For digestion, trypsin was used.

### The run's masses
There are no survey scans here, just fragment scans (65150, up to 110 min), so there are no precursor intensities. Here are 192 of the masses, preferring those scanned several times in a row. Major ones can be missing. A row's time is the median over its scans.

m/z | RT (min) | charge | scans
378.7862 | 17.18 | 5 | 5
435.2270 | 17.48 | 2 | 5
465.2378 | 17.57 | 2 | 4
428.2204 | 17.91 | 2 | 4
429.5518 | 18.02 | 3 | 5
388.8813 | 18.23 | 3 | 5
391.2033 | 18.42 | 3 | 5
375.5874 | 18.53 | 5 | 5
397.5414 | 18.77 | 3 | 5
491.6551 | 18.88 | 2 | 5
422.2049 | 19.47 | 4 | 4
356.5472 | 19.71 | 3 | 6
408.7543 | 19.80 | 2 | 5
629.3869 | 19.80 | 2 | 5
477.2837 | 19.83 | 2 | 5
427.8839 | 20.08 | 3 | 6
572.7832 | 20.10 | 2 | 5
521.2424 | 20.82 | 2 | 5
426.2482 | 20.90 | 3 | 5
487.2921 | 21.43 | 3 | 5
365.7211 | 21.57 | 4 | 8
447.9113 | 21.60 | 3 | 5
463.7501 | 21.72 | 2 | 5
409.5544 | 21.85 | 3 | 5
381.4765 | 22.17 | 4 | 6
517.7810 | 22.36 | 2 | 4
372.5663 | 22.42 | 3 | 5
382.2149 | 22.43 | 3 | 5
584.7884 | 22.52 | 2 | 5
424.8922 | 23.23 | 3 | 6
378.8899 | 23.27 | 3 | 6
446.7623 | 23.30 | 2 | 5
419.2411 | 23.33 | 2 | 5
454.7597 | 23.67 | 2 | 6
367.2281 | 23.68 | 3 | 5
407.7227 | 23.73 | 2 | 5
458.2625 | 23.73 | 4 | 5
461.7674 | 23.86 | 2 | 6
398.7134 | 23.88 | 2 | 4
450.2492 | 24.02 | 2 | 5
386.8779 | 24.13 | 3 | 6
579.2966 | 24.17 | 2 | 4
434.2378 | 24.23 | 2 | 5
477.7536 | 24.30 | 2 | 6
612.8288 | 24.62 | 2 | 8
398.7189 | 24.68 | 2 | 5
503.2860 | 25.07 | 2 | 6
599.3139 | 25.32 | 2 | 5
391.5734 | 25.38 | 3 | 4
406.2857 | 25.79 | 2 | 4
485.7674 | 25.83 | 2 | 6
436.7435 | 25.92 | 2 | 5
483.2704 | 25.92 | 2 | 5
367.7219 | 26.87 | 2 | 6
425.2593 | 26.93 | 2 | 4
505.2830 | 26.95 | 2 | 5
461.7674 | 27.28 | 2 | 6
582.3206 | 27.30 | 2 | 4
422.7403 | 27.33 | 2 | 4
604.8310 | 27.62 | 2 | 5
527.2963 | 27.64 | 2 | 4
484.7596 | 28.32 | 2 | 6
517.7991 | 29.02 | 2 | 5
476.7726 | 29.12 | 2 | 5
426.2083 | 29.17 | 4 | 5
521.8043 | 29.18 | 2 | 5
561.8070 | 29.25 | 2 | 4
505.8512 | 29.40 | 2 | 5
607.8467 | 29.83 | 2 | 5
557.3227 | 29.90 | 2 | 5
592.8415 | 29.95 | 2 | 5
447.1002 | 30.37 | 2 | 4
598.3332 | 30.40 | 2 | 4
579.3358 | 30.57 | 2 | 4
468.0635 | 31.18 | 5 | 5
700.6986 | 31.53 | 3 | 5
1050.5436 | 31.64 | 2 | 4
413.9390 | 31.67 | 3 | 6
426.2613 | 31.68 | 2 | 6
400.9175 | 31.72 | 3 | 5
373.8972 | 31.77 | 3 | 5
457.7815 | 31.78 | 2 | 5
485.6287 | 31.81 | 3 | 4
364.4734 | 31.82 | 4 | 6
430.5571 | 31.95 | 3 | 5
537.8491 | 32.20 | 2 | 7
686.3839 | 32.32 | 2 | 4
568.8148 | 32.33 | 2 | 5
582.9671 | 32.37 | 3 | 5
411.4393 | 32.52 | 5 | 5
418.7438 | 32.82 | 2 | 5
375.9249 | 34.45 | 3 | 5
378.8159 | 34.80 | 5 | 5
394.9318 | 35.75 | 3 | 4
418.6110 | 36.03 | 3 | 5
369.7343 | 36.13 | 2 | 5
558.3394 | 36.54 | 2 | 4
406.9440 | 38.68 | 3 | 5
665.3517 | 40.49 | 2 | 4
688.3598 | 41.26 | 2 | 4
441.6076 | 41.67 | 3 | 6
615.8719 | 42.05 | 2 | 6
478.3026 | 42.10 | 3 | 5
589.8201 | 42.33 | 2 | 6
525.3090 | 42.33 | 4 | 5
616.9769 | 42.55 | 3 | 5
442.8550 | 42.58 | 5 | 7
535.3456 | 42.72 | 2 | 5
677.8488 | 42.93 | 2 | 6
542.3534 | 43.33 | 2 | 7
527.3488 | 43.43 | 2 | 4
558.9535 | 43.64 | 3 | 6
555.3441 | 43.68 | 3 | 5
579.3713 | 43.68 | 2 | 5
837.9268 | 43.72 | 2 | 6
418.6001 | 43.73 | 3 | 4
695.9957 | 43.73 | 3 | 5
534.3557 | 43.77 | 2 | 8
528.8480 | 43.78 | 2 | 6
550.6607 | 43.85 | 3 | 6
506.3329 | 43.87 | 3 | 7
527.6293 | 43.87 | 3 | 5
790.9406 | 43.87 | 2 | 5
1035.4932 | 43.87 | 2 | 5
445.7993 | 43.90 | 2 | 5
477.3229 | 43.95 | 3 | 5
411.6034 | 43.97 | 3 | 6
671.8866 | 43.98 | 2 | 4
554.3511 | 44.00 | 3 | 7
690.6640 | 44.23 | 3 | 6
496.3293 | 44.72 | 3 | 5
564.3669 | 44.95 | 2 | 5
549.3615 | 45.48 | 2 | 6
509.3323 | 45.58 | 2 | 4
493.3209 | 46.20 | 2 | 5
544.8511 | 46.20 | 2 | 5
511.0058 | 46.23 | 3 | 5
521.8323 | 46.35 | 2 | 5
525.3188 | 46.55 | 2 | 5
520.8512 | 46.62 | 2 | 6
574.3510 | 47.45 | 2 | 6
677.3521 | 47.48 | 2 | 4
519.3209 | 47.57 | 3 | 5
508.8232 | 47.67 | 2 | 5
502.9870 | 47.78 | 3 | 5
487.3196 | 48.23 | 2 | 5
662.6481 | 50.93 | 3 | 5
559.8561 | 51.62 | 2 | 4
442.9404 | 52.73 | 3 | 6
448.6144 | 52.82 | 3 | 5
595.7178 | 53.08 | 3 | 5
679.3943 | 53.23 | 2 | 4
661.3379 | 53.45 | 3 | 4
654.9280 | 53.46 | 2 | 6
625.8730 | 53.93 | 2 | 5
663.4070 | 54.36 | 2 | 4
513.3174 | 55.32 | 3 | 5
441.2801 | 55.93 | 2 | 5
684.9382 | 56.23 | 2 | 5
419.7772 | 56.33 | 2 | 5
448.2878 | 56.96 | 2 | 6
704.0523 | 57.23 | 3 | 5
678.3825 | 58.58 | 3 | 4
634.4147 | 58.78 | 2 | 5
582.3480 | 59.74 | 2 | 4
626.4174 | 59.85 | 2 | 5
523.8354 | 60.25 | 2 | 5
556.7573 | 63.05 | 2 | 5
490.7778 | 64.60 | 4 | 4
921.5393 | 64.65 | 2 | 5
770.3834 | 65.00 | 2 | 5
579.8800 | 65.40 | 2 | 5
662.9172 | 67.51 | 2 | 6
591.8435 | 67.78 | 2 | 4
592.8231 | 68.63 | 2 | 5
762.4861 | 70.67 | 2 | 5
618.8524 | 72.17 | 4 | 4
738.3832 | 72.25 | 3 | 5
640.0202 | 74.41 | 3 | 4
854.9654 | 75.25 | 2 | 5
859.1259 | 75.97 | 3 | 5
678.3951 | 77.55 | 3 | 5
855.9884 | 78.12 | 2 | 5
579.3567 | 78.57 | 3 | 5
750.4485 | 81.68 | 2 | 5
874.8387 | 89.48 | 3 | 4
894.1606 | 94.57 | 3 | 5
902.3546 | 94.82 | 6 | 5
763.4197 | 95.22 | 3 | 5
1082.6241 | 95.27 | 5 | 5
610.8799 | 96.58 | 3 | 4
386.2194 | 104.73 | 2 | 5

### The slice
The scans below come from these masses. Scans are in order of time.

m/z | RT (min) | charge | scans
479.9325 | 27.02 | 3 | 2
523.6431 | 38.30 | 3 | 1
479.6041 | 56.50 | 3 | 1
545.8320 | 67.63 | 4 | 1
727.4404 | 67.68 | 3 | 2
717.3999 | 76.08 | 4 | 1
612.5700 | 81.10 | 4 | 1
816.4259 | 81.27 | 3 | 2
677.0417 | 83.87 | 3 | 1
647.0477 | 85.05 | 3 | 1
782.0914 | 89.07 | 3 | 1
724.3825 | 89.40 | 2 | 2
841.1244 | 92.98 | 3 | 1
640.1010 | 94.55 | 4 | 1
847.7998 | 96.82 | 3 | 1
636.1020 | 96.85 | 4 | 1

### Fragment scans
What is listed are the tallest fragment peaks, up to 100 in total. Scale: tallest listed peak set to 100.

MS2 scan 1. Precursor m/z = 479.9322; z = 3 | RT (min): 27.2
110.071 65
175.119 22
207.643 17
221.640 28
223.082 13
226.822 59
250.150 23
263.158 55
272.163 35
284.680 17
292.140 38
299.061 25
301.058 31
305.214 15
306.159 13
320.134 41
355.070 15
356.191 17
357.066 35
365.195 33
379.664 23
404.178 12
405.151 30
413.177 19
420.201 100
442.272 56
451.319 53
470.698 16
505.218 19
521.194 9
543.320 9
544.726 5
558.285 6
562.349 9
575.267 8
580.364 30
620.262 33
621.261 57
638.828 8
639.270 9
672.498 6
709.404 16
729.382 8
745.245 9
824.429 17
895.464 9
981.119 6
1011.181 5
What each peak is: {"451.319": "y1", "580.364": "y2", "709.404": "y3", "824.429": "y4", "895.464": "y5", "442.272": "b1", "221.640": "b1++", "543.320": "b2", "272.163": "b2++", "729.382": "b4", "365.195": "b4++", "562.349": "y2-H2O", "263.158": "b2-H2O++", "356.191": "b4-H2O++", "110.071": "H immonium", "305.214": "whole tag"}
Best hit: (tmtpro)-HTAN(deam)EEK(tmtpro) - 99%

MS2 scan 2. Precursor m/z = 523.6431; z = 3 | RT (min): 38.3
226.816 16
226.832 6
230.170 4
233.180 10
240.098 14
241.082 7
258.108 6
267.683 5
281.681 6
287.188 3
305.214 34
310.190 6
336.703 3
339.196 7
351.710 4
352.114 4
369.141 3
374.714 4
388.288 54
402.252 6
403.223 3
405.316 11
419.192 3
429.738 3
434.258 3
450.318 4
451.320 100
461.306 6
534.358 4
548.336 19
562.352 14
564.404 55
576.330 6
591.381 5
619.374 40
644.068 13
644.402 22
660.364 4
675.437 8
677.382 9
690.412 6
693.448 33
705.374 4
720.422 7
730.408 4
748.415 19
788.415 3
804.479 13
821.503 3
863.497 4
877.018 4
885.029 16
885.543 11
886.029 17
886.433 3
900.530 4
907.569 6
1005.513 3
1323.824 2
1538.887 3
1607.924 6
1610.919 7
What each peak is: {"451.320": "y1", "564.404": "y2", "693.448": "y3", "821.503": "y4", "619.374": "b3", "310.190": "b3++", "748.415": "b4", "374.714": "b4++", "1005.513": "b6", "675.437": "y3-H2O", "804.479": "y4-NH3", "402.252": "y4-H2O++", "730.408": "b4-H2O", "429.738": "b5-H2O++", "591.381": "a3", "720.422": "a4", "240.098": "EQ-H2O internal", "258.108": "EQ internal", "534.358": "K(tmtpro)E-CO internal", "548.336": "DK(tmtpro) internal", "562.352": "K(tmtpro)E internal", "677.382": "DK(tmtpro)E internal", "690.412": "K(tmtpro)EQ internal", "305.214": "whole tag"}
Best hit: ADK(tmtpro)EQEIK(tmtpro) - 99%

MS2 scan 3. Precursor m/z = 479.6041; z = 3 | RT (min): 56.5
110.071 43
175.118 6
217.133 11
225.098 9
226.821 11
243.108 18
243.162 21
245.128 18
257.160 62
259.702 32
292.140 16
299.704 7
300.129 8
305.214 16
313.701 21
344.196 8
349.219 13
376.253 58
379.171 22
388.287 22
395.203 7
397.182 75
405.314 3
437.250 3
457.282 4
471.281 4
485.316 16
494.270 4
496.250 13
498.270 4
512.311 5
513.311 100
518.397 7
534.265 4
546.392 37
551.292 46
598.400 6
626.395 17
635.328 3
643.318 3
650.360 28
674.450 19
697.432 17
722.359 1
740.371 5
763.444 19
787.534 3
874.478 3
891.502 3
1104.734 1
What each peak is: {"243.108": "y2", "300.129": "y3", "397.182": "y4", "496.250": "y5", "643.318": "y6", "740.371": "y7", "376.253": "b1", "513.311": "b2", "257.160": "b2++", "626.395": "b3", "313.701": "b3++", "697.432": "b4", "349.219": "b4++", "471.281": "b6++", "225.098": "y2-H2O", "379.171": "y4-H2O", "722.359": "y7-H2O", "485.316": "a2", "598.400": "a3", "217.133": "PF-CO internal", "245.128": "PF internal", "292.140": "PGH internal", "344.196": "PFV internal", "498.270": "PFVPG internal", "635.328": "PFVPGH internal", "110.071": "H immonium", "305.214": "whole tag"}
Best hit: (tmtpro)-AHLAPFVPGHS - 99%

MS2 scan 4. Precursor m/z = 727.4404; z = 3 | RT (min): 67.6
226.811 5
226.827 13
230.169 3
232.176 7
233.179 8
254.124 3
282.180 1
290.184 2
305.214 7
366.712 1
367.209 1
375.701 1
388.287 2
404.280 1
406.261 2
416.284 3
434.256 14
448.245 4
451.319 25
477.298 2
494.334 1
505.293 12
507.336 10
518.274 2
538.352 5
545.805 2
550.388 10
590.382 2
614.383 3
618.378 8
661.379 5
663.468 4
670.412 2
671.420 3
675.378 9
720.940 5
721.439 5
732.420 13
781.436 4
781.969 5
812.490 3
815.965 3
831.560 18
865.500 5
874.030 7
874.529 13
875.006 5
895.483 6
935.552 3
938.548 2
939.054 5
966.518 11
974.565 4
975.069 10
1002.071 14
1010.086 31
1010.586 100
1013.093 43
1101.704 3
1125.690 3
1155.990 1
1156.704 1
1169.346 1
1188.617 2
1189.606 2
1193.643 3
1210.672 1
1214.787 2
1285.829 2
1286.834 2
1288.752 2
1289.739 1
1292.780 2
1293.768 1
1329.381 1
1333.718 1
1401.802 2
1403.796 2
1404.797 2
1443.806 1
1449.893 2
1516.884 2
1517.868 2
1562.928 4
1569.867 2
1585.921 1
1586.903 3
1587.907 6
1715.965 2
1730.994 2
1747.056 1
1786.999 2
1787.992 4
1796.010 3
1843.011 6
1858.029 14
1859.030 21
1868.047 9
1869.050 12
What each peak is: {"451.319": "y1", "550.388": "y2", "663.468": "y3", "831.560": "y5", "416.284": "y5++", "494.334": "y6++", "1101.704": "y7", "1214.787": "y8", "1285.829": "y9", "1562.928": "y11", "781.969": "y11++", "1747.056": "y13", "874.030": "y13++", "434.256": "b1", "505.293": "b2", "618.378": "b3", "732.420": "b4", "895.483": "b5", "966.518": "b6", "1193.643": "b8", "675.378": "b9++", "815.965": "b12++", "865.500": "b13++", "406.261": "a1", "477.298": "a2", "590.382": "a3", "721.439": "prec-H2O+++", "282.180": "PAL internal", "305.214": "whole tag", "874.529": "y13++ iso1", "1286.834": "y9 iso1"}
Best hit: (tmtpro)-EALNYAINRPALVK(tmtpro) - 99%

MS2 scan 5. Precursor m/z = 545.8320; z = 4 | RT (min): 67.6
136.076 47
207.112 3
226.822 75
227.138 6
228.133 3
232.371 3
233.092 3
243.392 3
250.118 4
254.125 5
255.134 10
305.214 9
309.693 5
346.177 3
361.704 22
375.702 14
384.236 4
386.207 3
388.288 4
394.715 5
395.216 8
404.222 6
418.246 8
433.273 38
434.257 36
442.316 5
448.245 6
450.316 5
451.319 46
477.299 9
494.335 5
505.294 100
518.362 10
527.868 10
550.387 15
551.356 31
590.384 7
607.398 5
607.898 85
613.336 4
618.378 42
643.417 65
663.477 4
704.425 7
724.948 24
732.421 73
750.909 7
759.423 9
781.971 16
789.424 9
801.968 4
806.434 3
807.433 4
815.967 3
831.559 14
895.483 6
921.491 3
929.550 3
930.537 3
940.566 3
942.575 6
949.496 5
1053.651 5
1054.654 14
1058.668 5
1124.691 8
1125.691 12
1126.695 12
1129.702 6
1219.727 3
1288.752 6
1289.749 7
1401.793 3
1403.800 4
The same neutral mass as scan 4, in a different charge state and at about the same time. Shared peaks include scan 4's b5, b12++, y1, y2, y3, y5, y6++ and y11++.
What each peak is: {"451.319": "y1", "550.387": "y2", "663.477": "y3", "831.559": "y5", "494.335": "y6++", "551.356": "y7++", "607.898": "y8++", "643.417": "y9++", "724.948": "y10++", "781.971": "y11++", "434.257": "b1", "505.294": "b2", "618.378": "b3", "732.421": "b4", "895.483": "b5", "759.423": "b11++", "815.967": "b12++", "949.496": "b6-NH3", "750.909": "b11-NH3++", "477.299": "a2", "590.384": "a3", "704.425": "a4", "228.133": "LN internal", "384.236": "INR internal", "136.076": "Y immonium", "305.214": "whole tag"}
Best hit: (tmtpro)-EALNYAINRPALVK(tmtpro) - 99%

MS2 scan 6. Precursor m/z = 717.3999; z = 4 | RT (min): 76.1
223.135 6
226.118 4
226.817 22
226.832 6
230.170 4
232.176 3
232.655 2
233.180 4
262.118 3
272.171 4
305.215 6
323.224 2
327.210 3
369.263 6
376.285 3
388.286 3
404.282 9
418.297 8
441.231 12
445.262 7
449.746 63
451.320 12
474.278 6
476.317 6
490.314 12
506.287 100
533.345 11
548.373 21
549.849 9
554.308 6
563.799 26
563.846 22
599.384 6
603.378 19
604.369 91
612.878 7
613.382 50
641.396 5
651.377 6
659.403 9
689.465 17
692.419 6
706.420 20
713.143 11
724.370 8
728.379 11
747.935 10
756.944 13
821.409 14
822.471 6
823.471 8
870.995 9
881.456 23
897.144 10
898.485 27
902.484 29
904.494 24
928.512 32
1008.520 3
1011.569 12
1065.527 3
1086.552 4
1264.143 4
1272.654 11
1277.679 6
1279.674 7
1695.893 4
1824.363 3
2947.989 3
What each peak is: {"445.262": "y3", "223.135": "y3++", "898.485": "y8", "449.746": "y8++", "1011.569": "y9", "506.287": "y9++", "563.799": "y10++", "728.379": "y13++", "1008.520": "y17++", "369.263": "b1++", "490.314": "b3++", "563.846": "b4++", "613.382": "b5++", "706.420": "b6++", "756.944": "b7++", "870.995": "b9++", "928.512": "b10++", "881.456": "y8-NH3", "441.231": "y8-NH3++", "604.369": "b5-H2O++", "747.935": "b7-H2O++", "713.143": "prec-NH3++++", "226.118": "PAG internal", "305.215": "whole tag"}
Best hit: (tmtpro)-K(tmtpro)NQFVWTIDDIPAGVENRR - 99%

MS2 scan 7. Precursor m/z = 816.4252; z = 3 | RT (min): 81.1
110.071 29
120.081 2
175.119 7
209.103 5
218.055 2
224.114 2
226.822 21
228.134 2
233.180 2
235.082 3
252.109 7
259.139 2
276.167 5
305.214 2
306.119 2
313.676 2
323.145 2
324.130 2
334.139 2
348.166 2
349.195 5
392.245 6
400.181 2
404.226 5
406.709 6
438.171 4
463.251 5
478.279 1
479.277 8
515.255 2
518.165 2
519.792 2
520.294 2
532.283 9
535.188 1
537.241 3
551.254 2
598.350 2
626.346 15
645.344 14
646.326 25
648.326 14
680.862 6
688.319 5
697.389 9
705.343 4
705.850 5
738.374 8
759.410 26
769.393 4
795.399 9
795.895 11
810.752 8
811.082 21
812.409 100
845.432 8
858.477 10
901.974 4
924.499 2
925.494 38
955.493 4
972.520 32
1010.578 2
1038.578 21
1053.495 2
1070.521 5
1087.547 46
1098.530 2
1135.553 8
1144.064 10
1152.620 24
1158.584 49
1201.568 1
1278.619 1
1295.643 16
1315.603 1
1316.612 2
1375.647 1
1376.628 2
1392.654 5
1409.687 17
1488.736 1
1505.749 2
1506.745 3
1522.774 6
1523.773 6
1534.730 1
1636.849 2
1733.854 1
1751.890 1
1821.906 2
What each peak is: {"175.119": "y1", "276.167": "y2", "404.226": "y3", "532.283": "y4", "646.326": "y5", "759.410": "y6", "858.477": "y7", "972.520": "y8", "1087.547": "y9", "1158.584": "y10", "1295.643": "y11", "648.326": "y11++", "1409.687": "y12", "705.343": "y12++", "1522.774": "y13", "1821.906": "y16", "392.245": "b1", "479.277": "b2", "626.346": "b3", "697.389": "b4", "812.409": "b5", "925.494": "b6", "1038.578": "b7", "1152.620": "b8", "645.344": "b9++", "680.862": "b10++", "738.374": "b11++", "795.399": "b12++", "259.139": "y2-NH3", "515.255": "y4-NH3", "955.493": "y8-NH3", "1070.521": "y9-NH3", "1278.619": "y11-NH3", "1392.654": "y12-NH3", "1505.749": "y13-NH3", "1733.854": "y15-NH3", "598.350": "a3", "1010.578": "a7", "810.752": "prec-NH3+++", "209.103": "HA internal", "224.114": "NH-CO internal", "228.134": "LN internal", "252.109": "NH internal", "323.145": "NHA internal", "324.130": "HAD internal", "334.139": "FAD internal", "400.181": "ADNV internal", "438.171": "NHAD internal", "478.279": "ILNH internal", "110.071": "H immonium", "120.081": "F immonium", "305.214": "whole tag", "705.850": "y12++ iso1", "795.895": "b12++ iso1", "811.082": "prec-NH3+++ iso1", "1506.745": "y13-NH3 iso1", "1523.773": "y13 iso1"}
Best hit: (tmtpro)-SSFADILNHADNVINQQTR - 99%

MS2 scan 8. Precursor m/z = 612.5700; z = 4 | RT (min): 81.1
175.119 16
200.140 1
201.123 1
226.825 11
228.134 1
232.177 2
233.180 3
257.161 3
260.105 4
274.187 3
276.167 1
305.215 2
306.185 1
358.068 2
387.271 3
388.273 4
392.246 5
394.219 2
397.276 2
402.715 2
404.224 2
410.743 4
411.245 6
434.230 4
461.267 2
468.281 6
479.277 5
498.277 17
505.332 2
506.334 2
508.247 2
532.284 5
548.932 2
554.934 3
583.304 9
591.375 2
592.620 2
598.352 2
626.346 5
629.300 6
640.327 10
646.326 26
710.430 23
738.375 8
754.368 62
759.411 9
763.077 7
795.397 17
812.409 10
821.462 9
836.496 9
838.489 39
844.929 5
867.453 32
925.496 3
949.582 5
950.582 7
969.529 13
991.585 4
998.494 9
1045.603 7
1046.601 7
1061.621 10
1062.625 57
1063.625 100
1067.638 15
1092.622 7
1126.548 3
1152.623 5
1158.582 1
Same neutral mass as scan 7, at another charge and at about the same time. Shared peaks include scan 7's b12++, y1, y2, y3, y4, y5, y6 and y10.
What each peak is: {"175.119": "y1", "276.167": "y2", "404.224": "y3", "532.284": "y4", "646.326": "y5", "759.411": "y6", "1158.582": "y10", "392.246": "b1", "479.277": "b2", "626.346": "b3", "812.409": "b5", "925.496": "b6", "1152.623": "b8", "738.375": "b11++", "795.397": "b12++", "844.929": "b13++", "629.300": "y5-NH3", "461.267": "b2-H2O", "598.352": "a3", "305.215": "whole tag"}
Best hit: (tmtpro)-SSFADILNHADNVINQQTR - 99%

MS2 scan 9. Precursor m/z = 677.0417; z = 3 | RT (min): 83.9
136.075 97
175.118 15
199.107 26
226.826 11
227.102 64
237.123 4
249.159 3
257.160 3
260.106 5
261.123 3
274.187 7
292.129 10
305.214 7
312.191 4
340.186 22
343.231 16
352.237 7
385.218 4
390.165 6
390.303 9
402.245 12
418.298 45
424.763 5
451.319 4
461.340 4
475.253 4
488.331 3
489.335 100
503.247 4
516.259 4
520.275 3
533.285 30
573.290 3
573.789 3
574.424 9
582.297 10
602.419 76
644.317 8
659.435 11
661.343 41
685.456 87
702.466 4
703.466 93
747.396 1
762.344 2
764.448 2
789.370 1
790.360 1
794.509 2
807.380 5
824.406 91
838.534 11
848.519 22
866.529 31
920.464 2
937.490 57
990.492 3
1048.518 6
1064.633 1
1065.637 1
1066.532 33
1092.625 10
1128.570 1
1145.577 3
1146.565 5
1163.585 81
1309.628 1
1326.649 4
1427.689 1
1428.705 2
What each peak is: {"175.118": "y1", "274.187": "y2", "402.245": "y3", "533.285": "y4", "661.343": "y5", "824.406": "y6", "937.490": "y7", "1066.532": "y8", "1163.585": "y9", "582.297": "y9++", "1326.649": "y10", "1427.689": "y11", "418.298": "b1", "489.335": "b2", "602.419": "b3", "703.466": "b4", "866.529": "b5", "1092.625": "b7", "257.160": "y2-NH3", "385.218": "y3-NH3", "516.259": "y4-NH3", "644.317": "y5-NH3", "807.380": "y6-NH3", "920.464": "y7-NH3", "1048.518": "y8-H2O", "1145.577": "y9-H2O", "1146.565": "y9-NH3", "573.290": "y9-H2O++", "1309.628": "y10-NH3", "685.456": "b4-H2O", "848.519": "b5-H2O", "390.303": "a1", "461.340": "a2", "574.424": "a3", "838.534": "a5", "1064.633": "a7", "199.107": "PE-CO internal", "227.102": "PE internal", "260.106": "QM internal", "261.123": "YP internal", "292.129": "YQ internal", "340.186": "PEI internal", "390.165": "YPE internal", "475.253": "ITYP internal", "503.247": "YPEI internal", "762.344": "PEIYQM internal", "136.075": "Y immonium", "305.214": "whole tag", "573.789": "y9-H2O++ iso1", "1065.637": "a7 iso1"}
Best hit: (tmtpro)-LAITYPEIYQMQVR - 99%

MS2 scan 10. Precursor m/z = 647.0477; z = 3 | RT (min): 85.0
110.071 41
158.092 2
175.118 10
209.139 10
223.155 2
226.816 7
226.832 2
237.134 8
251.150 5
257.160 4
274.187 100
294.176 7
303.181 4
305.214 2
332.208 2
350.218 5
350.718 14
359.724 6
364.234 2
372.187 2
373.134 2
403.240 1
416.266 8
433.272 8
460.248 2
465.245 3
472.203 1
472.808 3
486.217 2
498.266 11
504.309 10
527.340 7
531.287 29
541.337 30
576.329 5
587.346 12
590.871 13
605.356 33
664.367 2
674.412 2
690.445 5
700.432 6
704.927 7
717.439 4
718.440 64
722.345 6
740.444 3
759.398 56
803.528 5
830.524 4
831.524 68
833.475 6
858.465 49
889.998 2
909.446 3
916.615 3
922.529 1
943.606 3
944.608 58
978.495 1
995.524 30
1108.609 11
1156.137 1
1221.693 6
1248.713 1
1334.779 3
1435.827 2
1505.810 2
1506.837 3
What each peak is: {"175.118": "y1", "274.187": "y2", "460.248": "y4", "531.287": "y5", "759.398": "y7", "858.465": "y8", "995.524": "y9", "498.266": "y9++", "1108.609": "y10", "1221.693": "y11", "1334.779": "y12", "1435.827": "y13", "433.272": "b1", "504.309": "b2", "605.356": "b3", "718.440": "b4", "831.524": "b5", "944.608": "b6", "541.337": "b7++", "590.871": "b8++", "704.927": "b10++", "740.444": "b11++", "833.475": "b13++", "158.092": "y1-NH3", "257.160": "y2-NH3", "372.187": "y3-NH3", "978.495": "y9-NH3", "587.346": "b3-H2O", "700.432": "b4-H2O", "690.445": "a4", "803.528": "a5", "916.615": "a6", "209.139": "HV-CO internal", "223.155": "LH-CO internal", "237.134": "HV internal", "251.150": "LH internal", "350.218": "LHV internal", "364.234": "LLH internal", "373.134": "DAAD internal", "465.245": "HVID internal", "110.071": "H immonium", "305.214": "whole tag"}
Best hit: (tmtpro)-QATLLLHVIDAADVR - 99%

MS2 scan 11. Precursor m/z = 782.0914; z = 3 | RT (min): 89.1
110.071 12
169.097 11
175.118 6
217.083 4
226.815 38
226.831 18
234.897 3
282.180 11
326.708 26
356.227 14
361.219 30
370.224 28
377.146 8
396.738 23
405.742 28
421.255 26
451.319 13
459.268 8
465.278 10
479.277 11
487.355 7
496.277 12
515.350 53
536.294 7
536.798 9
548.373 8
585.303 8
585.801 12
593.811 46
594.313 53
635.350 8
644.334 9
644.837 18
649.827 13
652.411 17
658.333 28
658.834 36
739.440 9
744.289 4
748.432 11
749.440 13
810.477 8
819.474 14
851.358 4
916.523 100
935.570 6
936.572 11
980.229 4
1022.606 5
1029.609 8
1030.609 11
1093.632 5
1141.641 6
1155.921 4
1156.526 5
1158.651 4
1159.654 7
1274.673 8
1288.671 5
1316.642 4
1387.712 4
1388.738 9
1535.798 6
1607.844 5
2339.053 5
What each peak is: {"175.118": "y1", "421.255": "y3", "635.350": "y5", "748.432": "y6", "819.474": "y7", "916.523": "y8", "1029.609": "y9", "1158.651": "y10", "1387.712": "y12", "515.350": "b2", "652.411": "b3", "326.708": "b3++", "739.440": "b4", "370.224": "b4++", "810.477": "b5", "405.742": "b5++", "479.277": "b6++", "536.294": "b7++", "593.811": "b8++", "658.333": "b9++", "361.219": "b4-H2O++", "396.738": "b5-H2O++", "585.303": "b8-NH3++", "487.355": "a2", "169.097": "PA internal", "282.180": "IPA internal", "377.146": "FND internal", "496.277": "PAIVD internal", "110.071": "H immonium", "536.798": "b7++ iso1", "594.313": "b8++ iso1", "658.834": "b9++ iso1"}
Best hit: (tmtpro)-PLHSAFNDEIPAIVDVFR - 99%

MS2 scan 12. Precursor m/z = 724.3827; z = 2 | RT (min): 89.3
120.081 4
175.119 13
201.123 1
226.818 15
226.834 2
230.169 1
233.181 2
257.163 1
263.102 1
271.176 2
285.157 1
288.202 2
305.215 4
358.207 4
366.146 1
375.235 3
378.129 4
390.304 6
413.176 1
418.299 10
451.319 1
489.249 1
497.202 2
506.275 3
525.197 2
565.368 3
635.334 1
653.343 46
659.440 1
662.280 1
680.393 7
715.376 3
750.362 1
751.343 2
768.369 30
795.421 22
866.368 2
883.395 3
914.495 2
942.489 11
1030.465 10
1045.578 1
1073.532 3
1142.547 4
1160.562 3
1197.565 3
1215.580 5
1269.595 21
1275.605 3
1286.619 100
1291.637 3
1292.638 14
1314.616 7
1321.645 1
What each peak is: {"175.119": "y1", "288.202": "y2", "375.235": "y3", "506.275": "y4", "653.343": "y5", "768.369": "y6", "883.395": "y7", "1030.465": "y8", "418.299": "b1", "565.368": "b2", "680.393": "b3", "795.421": "b4", "942.489": "b5", "1073.532": "b6", "1160.562": "b7", "271.176": "y2-NH3", "358.207": "y3-NH3", "489.249": "y4-NH3", "635.334": "y5-H2O", "750.362": "y6-H2O", "751.343": "y6-NH3", "866.368": "y7-NH3", "1142.547": "b7-H2O", "390.304": "a1", "914.495": "a5", "715.376": "prec-H2O++", "201.123": "SL internal", "263.102": "FD internal", "366.146": "FMS internal", "378.129": "FDD internal", "525.197": "FDDF internal", "120.081": "F immonium", "305.215": "whole tag"}
Best hit: (tmtpro)-IFDDFMSLR - 99%

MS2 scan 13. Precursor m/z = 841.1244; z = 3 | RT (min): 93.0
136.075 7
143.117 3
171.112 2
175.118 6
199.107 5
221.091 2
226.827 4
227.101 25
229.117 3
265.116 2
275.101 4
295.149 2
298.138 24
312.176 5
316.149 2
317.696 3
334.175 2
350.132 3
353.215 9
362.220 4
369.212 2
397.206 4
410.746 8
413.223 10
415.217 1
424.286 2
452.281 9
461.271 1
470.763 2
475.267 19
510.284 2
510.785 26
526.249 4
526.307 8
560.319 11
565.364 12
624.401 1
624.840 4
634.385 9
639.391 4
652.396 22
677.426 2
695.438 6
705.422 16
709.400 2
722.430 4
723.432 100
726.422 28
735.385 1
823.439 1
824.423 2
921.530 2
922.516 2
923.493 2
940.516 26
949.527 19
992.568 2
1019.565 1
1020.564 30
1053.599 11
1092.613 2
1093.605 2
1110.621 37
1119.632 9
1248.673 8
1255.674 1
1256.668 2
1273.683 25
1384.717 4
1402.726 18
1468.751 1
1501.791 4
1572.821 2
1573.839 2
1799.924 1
What each peak is: {"175.118": "y1", "312.176": "y2", "413.223": "y3", "526.307": "y4", "639.391": "y5", "726.422": "y6", "940.516": "y8", "470.763": "y8++", "1053.599": "y9", "1110.621": "y10", "1273.683": "y11", "1402.726": "y12", "1501.791": "y13", "1572.821": "y14", "452.281": "b1", "565.364": "b2", "652.396": "b3", "723.432": "b4", "949.527": "b6", "1020.564": "b7", "1119.632": "b8", "1248.673": "b9", "1468.751": "b11", "295.149": "y2-NH3", "709.400": "y6-NH3", "823.439": "y7-H2O", "824.423": "y7-NH3", "923.493": "y8-NH3", "1092.613": "y10-H2O", "1255.674": "y11-H2O", "1256.668": "y11-NH3", "1384.717": "y12-H2O", "634.385": "b3-H2O", "705.422": "b4-H2O", "424.286": "a1", "624.401": "a3", "695.438": "a4", "921.530": "a6", "992.568": "a7", "143.117": "AV-CO internal", "171.112": "AV internal", "199.107": "PE-CO internal", "221.091": "YG internal", "227.101": "PE internal", "229.117": "VE internal", "298.138": "APE internal", "316.149": "DSI internal", "334.175": "YGL internal", "350.132": "EYG internal", "369.212": "LSAP internal", "397.206": "PEAV internal", "415.217": "LVDS internal", "526.249": "PEAVE internal", "136.075": "Y immonium"}
Best hit: (tmtpro)-FLSAPEAVEYGLVDSILTHR - 99%

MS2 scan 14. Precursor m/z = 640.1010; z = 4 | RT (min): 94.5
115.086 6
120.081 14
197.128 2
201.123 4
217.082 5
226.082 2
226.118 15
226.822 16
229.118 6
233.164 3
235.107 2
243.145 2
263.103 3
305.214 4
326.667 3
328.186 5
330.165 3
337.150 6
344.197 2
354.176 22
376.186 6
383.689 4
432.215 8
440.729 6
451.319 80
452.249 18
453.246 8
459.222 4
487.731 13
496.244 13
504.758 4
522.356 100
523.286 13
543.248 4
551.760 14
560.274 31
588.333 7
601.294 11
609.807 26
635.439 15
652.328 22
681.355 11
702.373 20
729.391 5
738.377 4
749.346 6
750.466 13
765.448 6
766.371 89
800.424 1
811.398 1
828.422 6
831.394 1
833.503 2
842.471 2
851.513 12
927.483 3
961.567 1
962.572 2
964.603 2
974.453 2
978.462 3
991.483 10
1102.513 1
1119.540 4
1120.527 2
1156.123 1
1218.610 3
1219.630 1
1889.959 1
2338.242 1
What each peak is: {"451.319": "y1", "522.356": "y2", "635.439": "y3", "750.466": "y4", "851.513": "y5", "964.603": "y6", "452.249": "b1", "523.286": "b2", "652.328": "b3", "766.371": "b4", "991.483": "b6", "1119.540": "b7", "1218.610": "b8", "833.503": "y5-H2O", "588.333": "b3-CH4SO", "702.373": "b4-CH4SO", "749.346": "b4-NH3", "927.483": "b6-CH4SO", "974.453": "b6-NH3", "1102.513": "b7-NH3", "738.377": "a4", "201.123": "LD-CO internal", "217.082": "TD internal", "226.118": "PQ internal", "229.118": "LD internal", "235.107": "DF-CO internal", "263.103": "DF internal", "328.186": "VLD internal", "330.165": "LTD internal", "354.176": "PQQ internal", "376.186": "LDF internal", "453.246": "PQQV internal", "681.355": "PQQVLD internal", "120.081": "F immonium", "305.214": "whole tag"}
Best hit: (tmtpro)-M(ox)AENPQQVLDFLTDLAK(tmtpro) - 99%

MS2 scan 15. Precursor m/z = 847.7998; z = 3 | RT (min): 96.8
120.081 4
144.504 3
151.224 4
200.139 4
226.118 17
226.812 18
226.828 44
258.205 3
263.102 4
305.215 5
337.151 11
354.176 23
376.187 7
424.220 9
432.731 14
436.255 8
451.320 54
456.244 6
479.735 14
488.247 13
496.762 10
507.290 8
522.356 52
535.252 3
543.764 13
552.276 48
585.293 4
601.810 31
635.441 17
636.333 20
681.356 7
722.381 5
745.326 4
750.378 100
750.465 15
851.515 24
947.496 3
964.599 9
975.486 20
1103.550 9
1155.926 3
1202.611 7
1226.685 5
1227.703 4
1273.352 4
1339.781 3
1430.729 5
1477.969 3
Relative to scan 14, this peptide measures about 16.00 Da lighter. The peaks in common include that scan's y1, y2, y3, y4, y5 and y6. Moved by the same mass: scan 14's b1 to 436.255, b2 to 507.290, b3 to 636.333, b4 to 750.378, b6 to 975.486.
What each peak is: {"451.320": "y1", "522.356": "y2", "635.441": "y3", "750.465": "y4", "851.515": "y5", "964.599": "y6", "1226.685": "y8", "1339.781": "y9", "436.255": "b1", "507.290": "b2", "636.333": "b3", "750.378": "b4", "975.486": "b6", "1103.550": "b7", "1202.611": "b8", "1430.729": "b10", "722.381": "a4", "947.496": "a6", "226.118": "PQ internal", "263.102": "DF internal", "354.176": "PQQ internal", "376.187": "LDF internal", "456.244": "QVLD internal", "681.356": "PQQVLD internal", "120.081": "F immonium", "305.215": "whole tag"}
Best hit: (tmtpro)-MAENPQQVLDFLTDLAK(tmtpro) - 99%

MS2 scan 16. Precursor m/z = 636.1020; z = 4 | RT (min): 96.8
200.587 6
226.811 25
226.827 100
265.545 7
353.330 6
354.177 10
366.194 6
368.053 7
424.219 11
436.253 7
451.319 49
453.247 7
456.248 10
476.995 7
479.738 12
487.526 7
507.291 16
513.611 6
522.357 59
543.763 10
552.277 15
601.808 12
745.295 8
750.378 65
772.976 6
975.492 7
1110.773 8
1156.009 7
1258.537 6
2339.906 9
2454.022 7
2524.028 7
The same neutral mass as scan 15, at another charge and at about the same time. The peaks in common include scan 15's b1, b2, b4, b6, y1 and y2.
What each peak is: {"451.319": "y1", "522.357": "y2", "436.253": "b1", "507.291": "b2", "750.378": "b4", "975.492": "b6", "354.177": "PQQ internal", "453.247": "PQQV internal"}
Best hit: (tmtpro)-MAENPQQVLDFLTDLAK(tmtpro) - 90%

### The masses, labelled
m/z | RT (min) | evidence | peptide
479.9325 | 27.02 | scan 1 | (tmtpro)-HTAN(deam)EEK(tmtpro)
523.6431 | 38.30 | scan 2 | ADK(tmtpro)EQEIK(tmtpro)
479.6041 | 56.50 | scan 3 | (tmtpro)-AHLAPFVPGHS
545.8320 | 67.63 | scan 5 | (tmtpro)-EALNYAINRPALVK(tmtpro)
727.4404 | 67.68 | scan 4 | (tmtpro)-EALNYAINRPALVK(tmtpro)
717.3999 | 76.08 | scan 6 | (tmtpro)-K(tmtpro)NQFVWTIDDIPAGVENRR
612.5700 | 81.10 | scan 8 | (tmtpro)-SSFADILNHADNVINQQTR
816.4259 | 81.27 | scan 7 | (tmtpro)-SSFADILNHADNVINQQTR
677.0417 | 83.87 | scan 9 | (tmtpro)-LAITYPEIYQMQVR
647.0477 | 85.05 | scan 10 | (tmtpro)-QATLLLHVIDAADVR
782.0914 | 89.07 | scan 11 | (tmtpro)-PLHSAFNDEIPAIVDVFR
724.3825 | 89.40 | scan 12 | (tmtpro)-IFDDFMSLR
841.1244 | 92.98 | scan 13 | (tmtpro)-FLSAPEAVEYGLVDSILTHR
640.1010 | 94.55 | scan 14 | (tmtpro)-M(ox)AENPQQVLDFLTDLAK(tmtpro)
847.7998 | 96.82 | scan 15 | (tmtpro)-MAENPQQVLDFLTDLAK(tmtpro)
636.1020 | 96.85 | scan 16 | (tmtpro)-MAENPQQVLDFLTDLAK(tmtpro)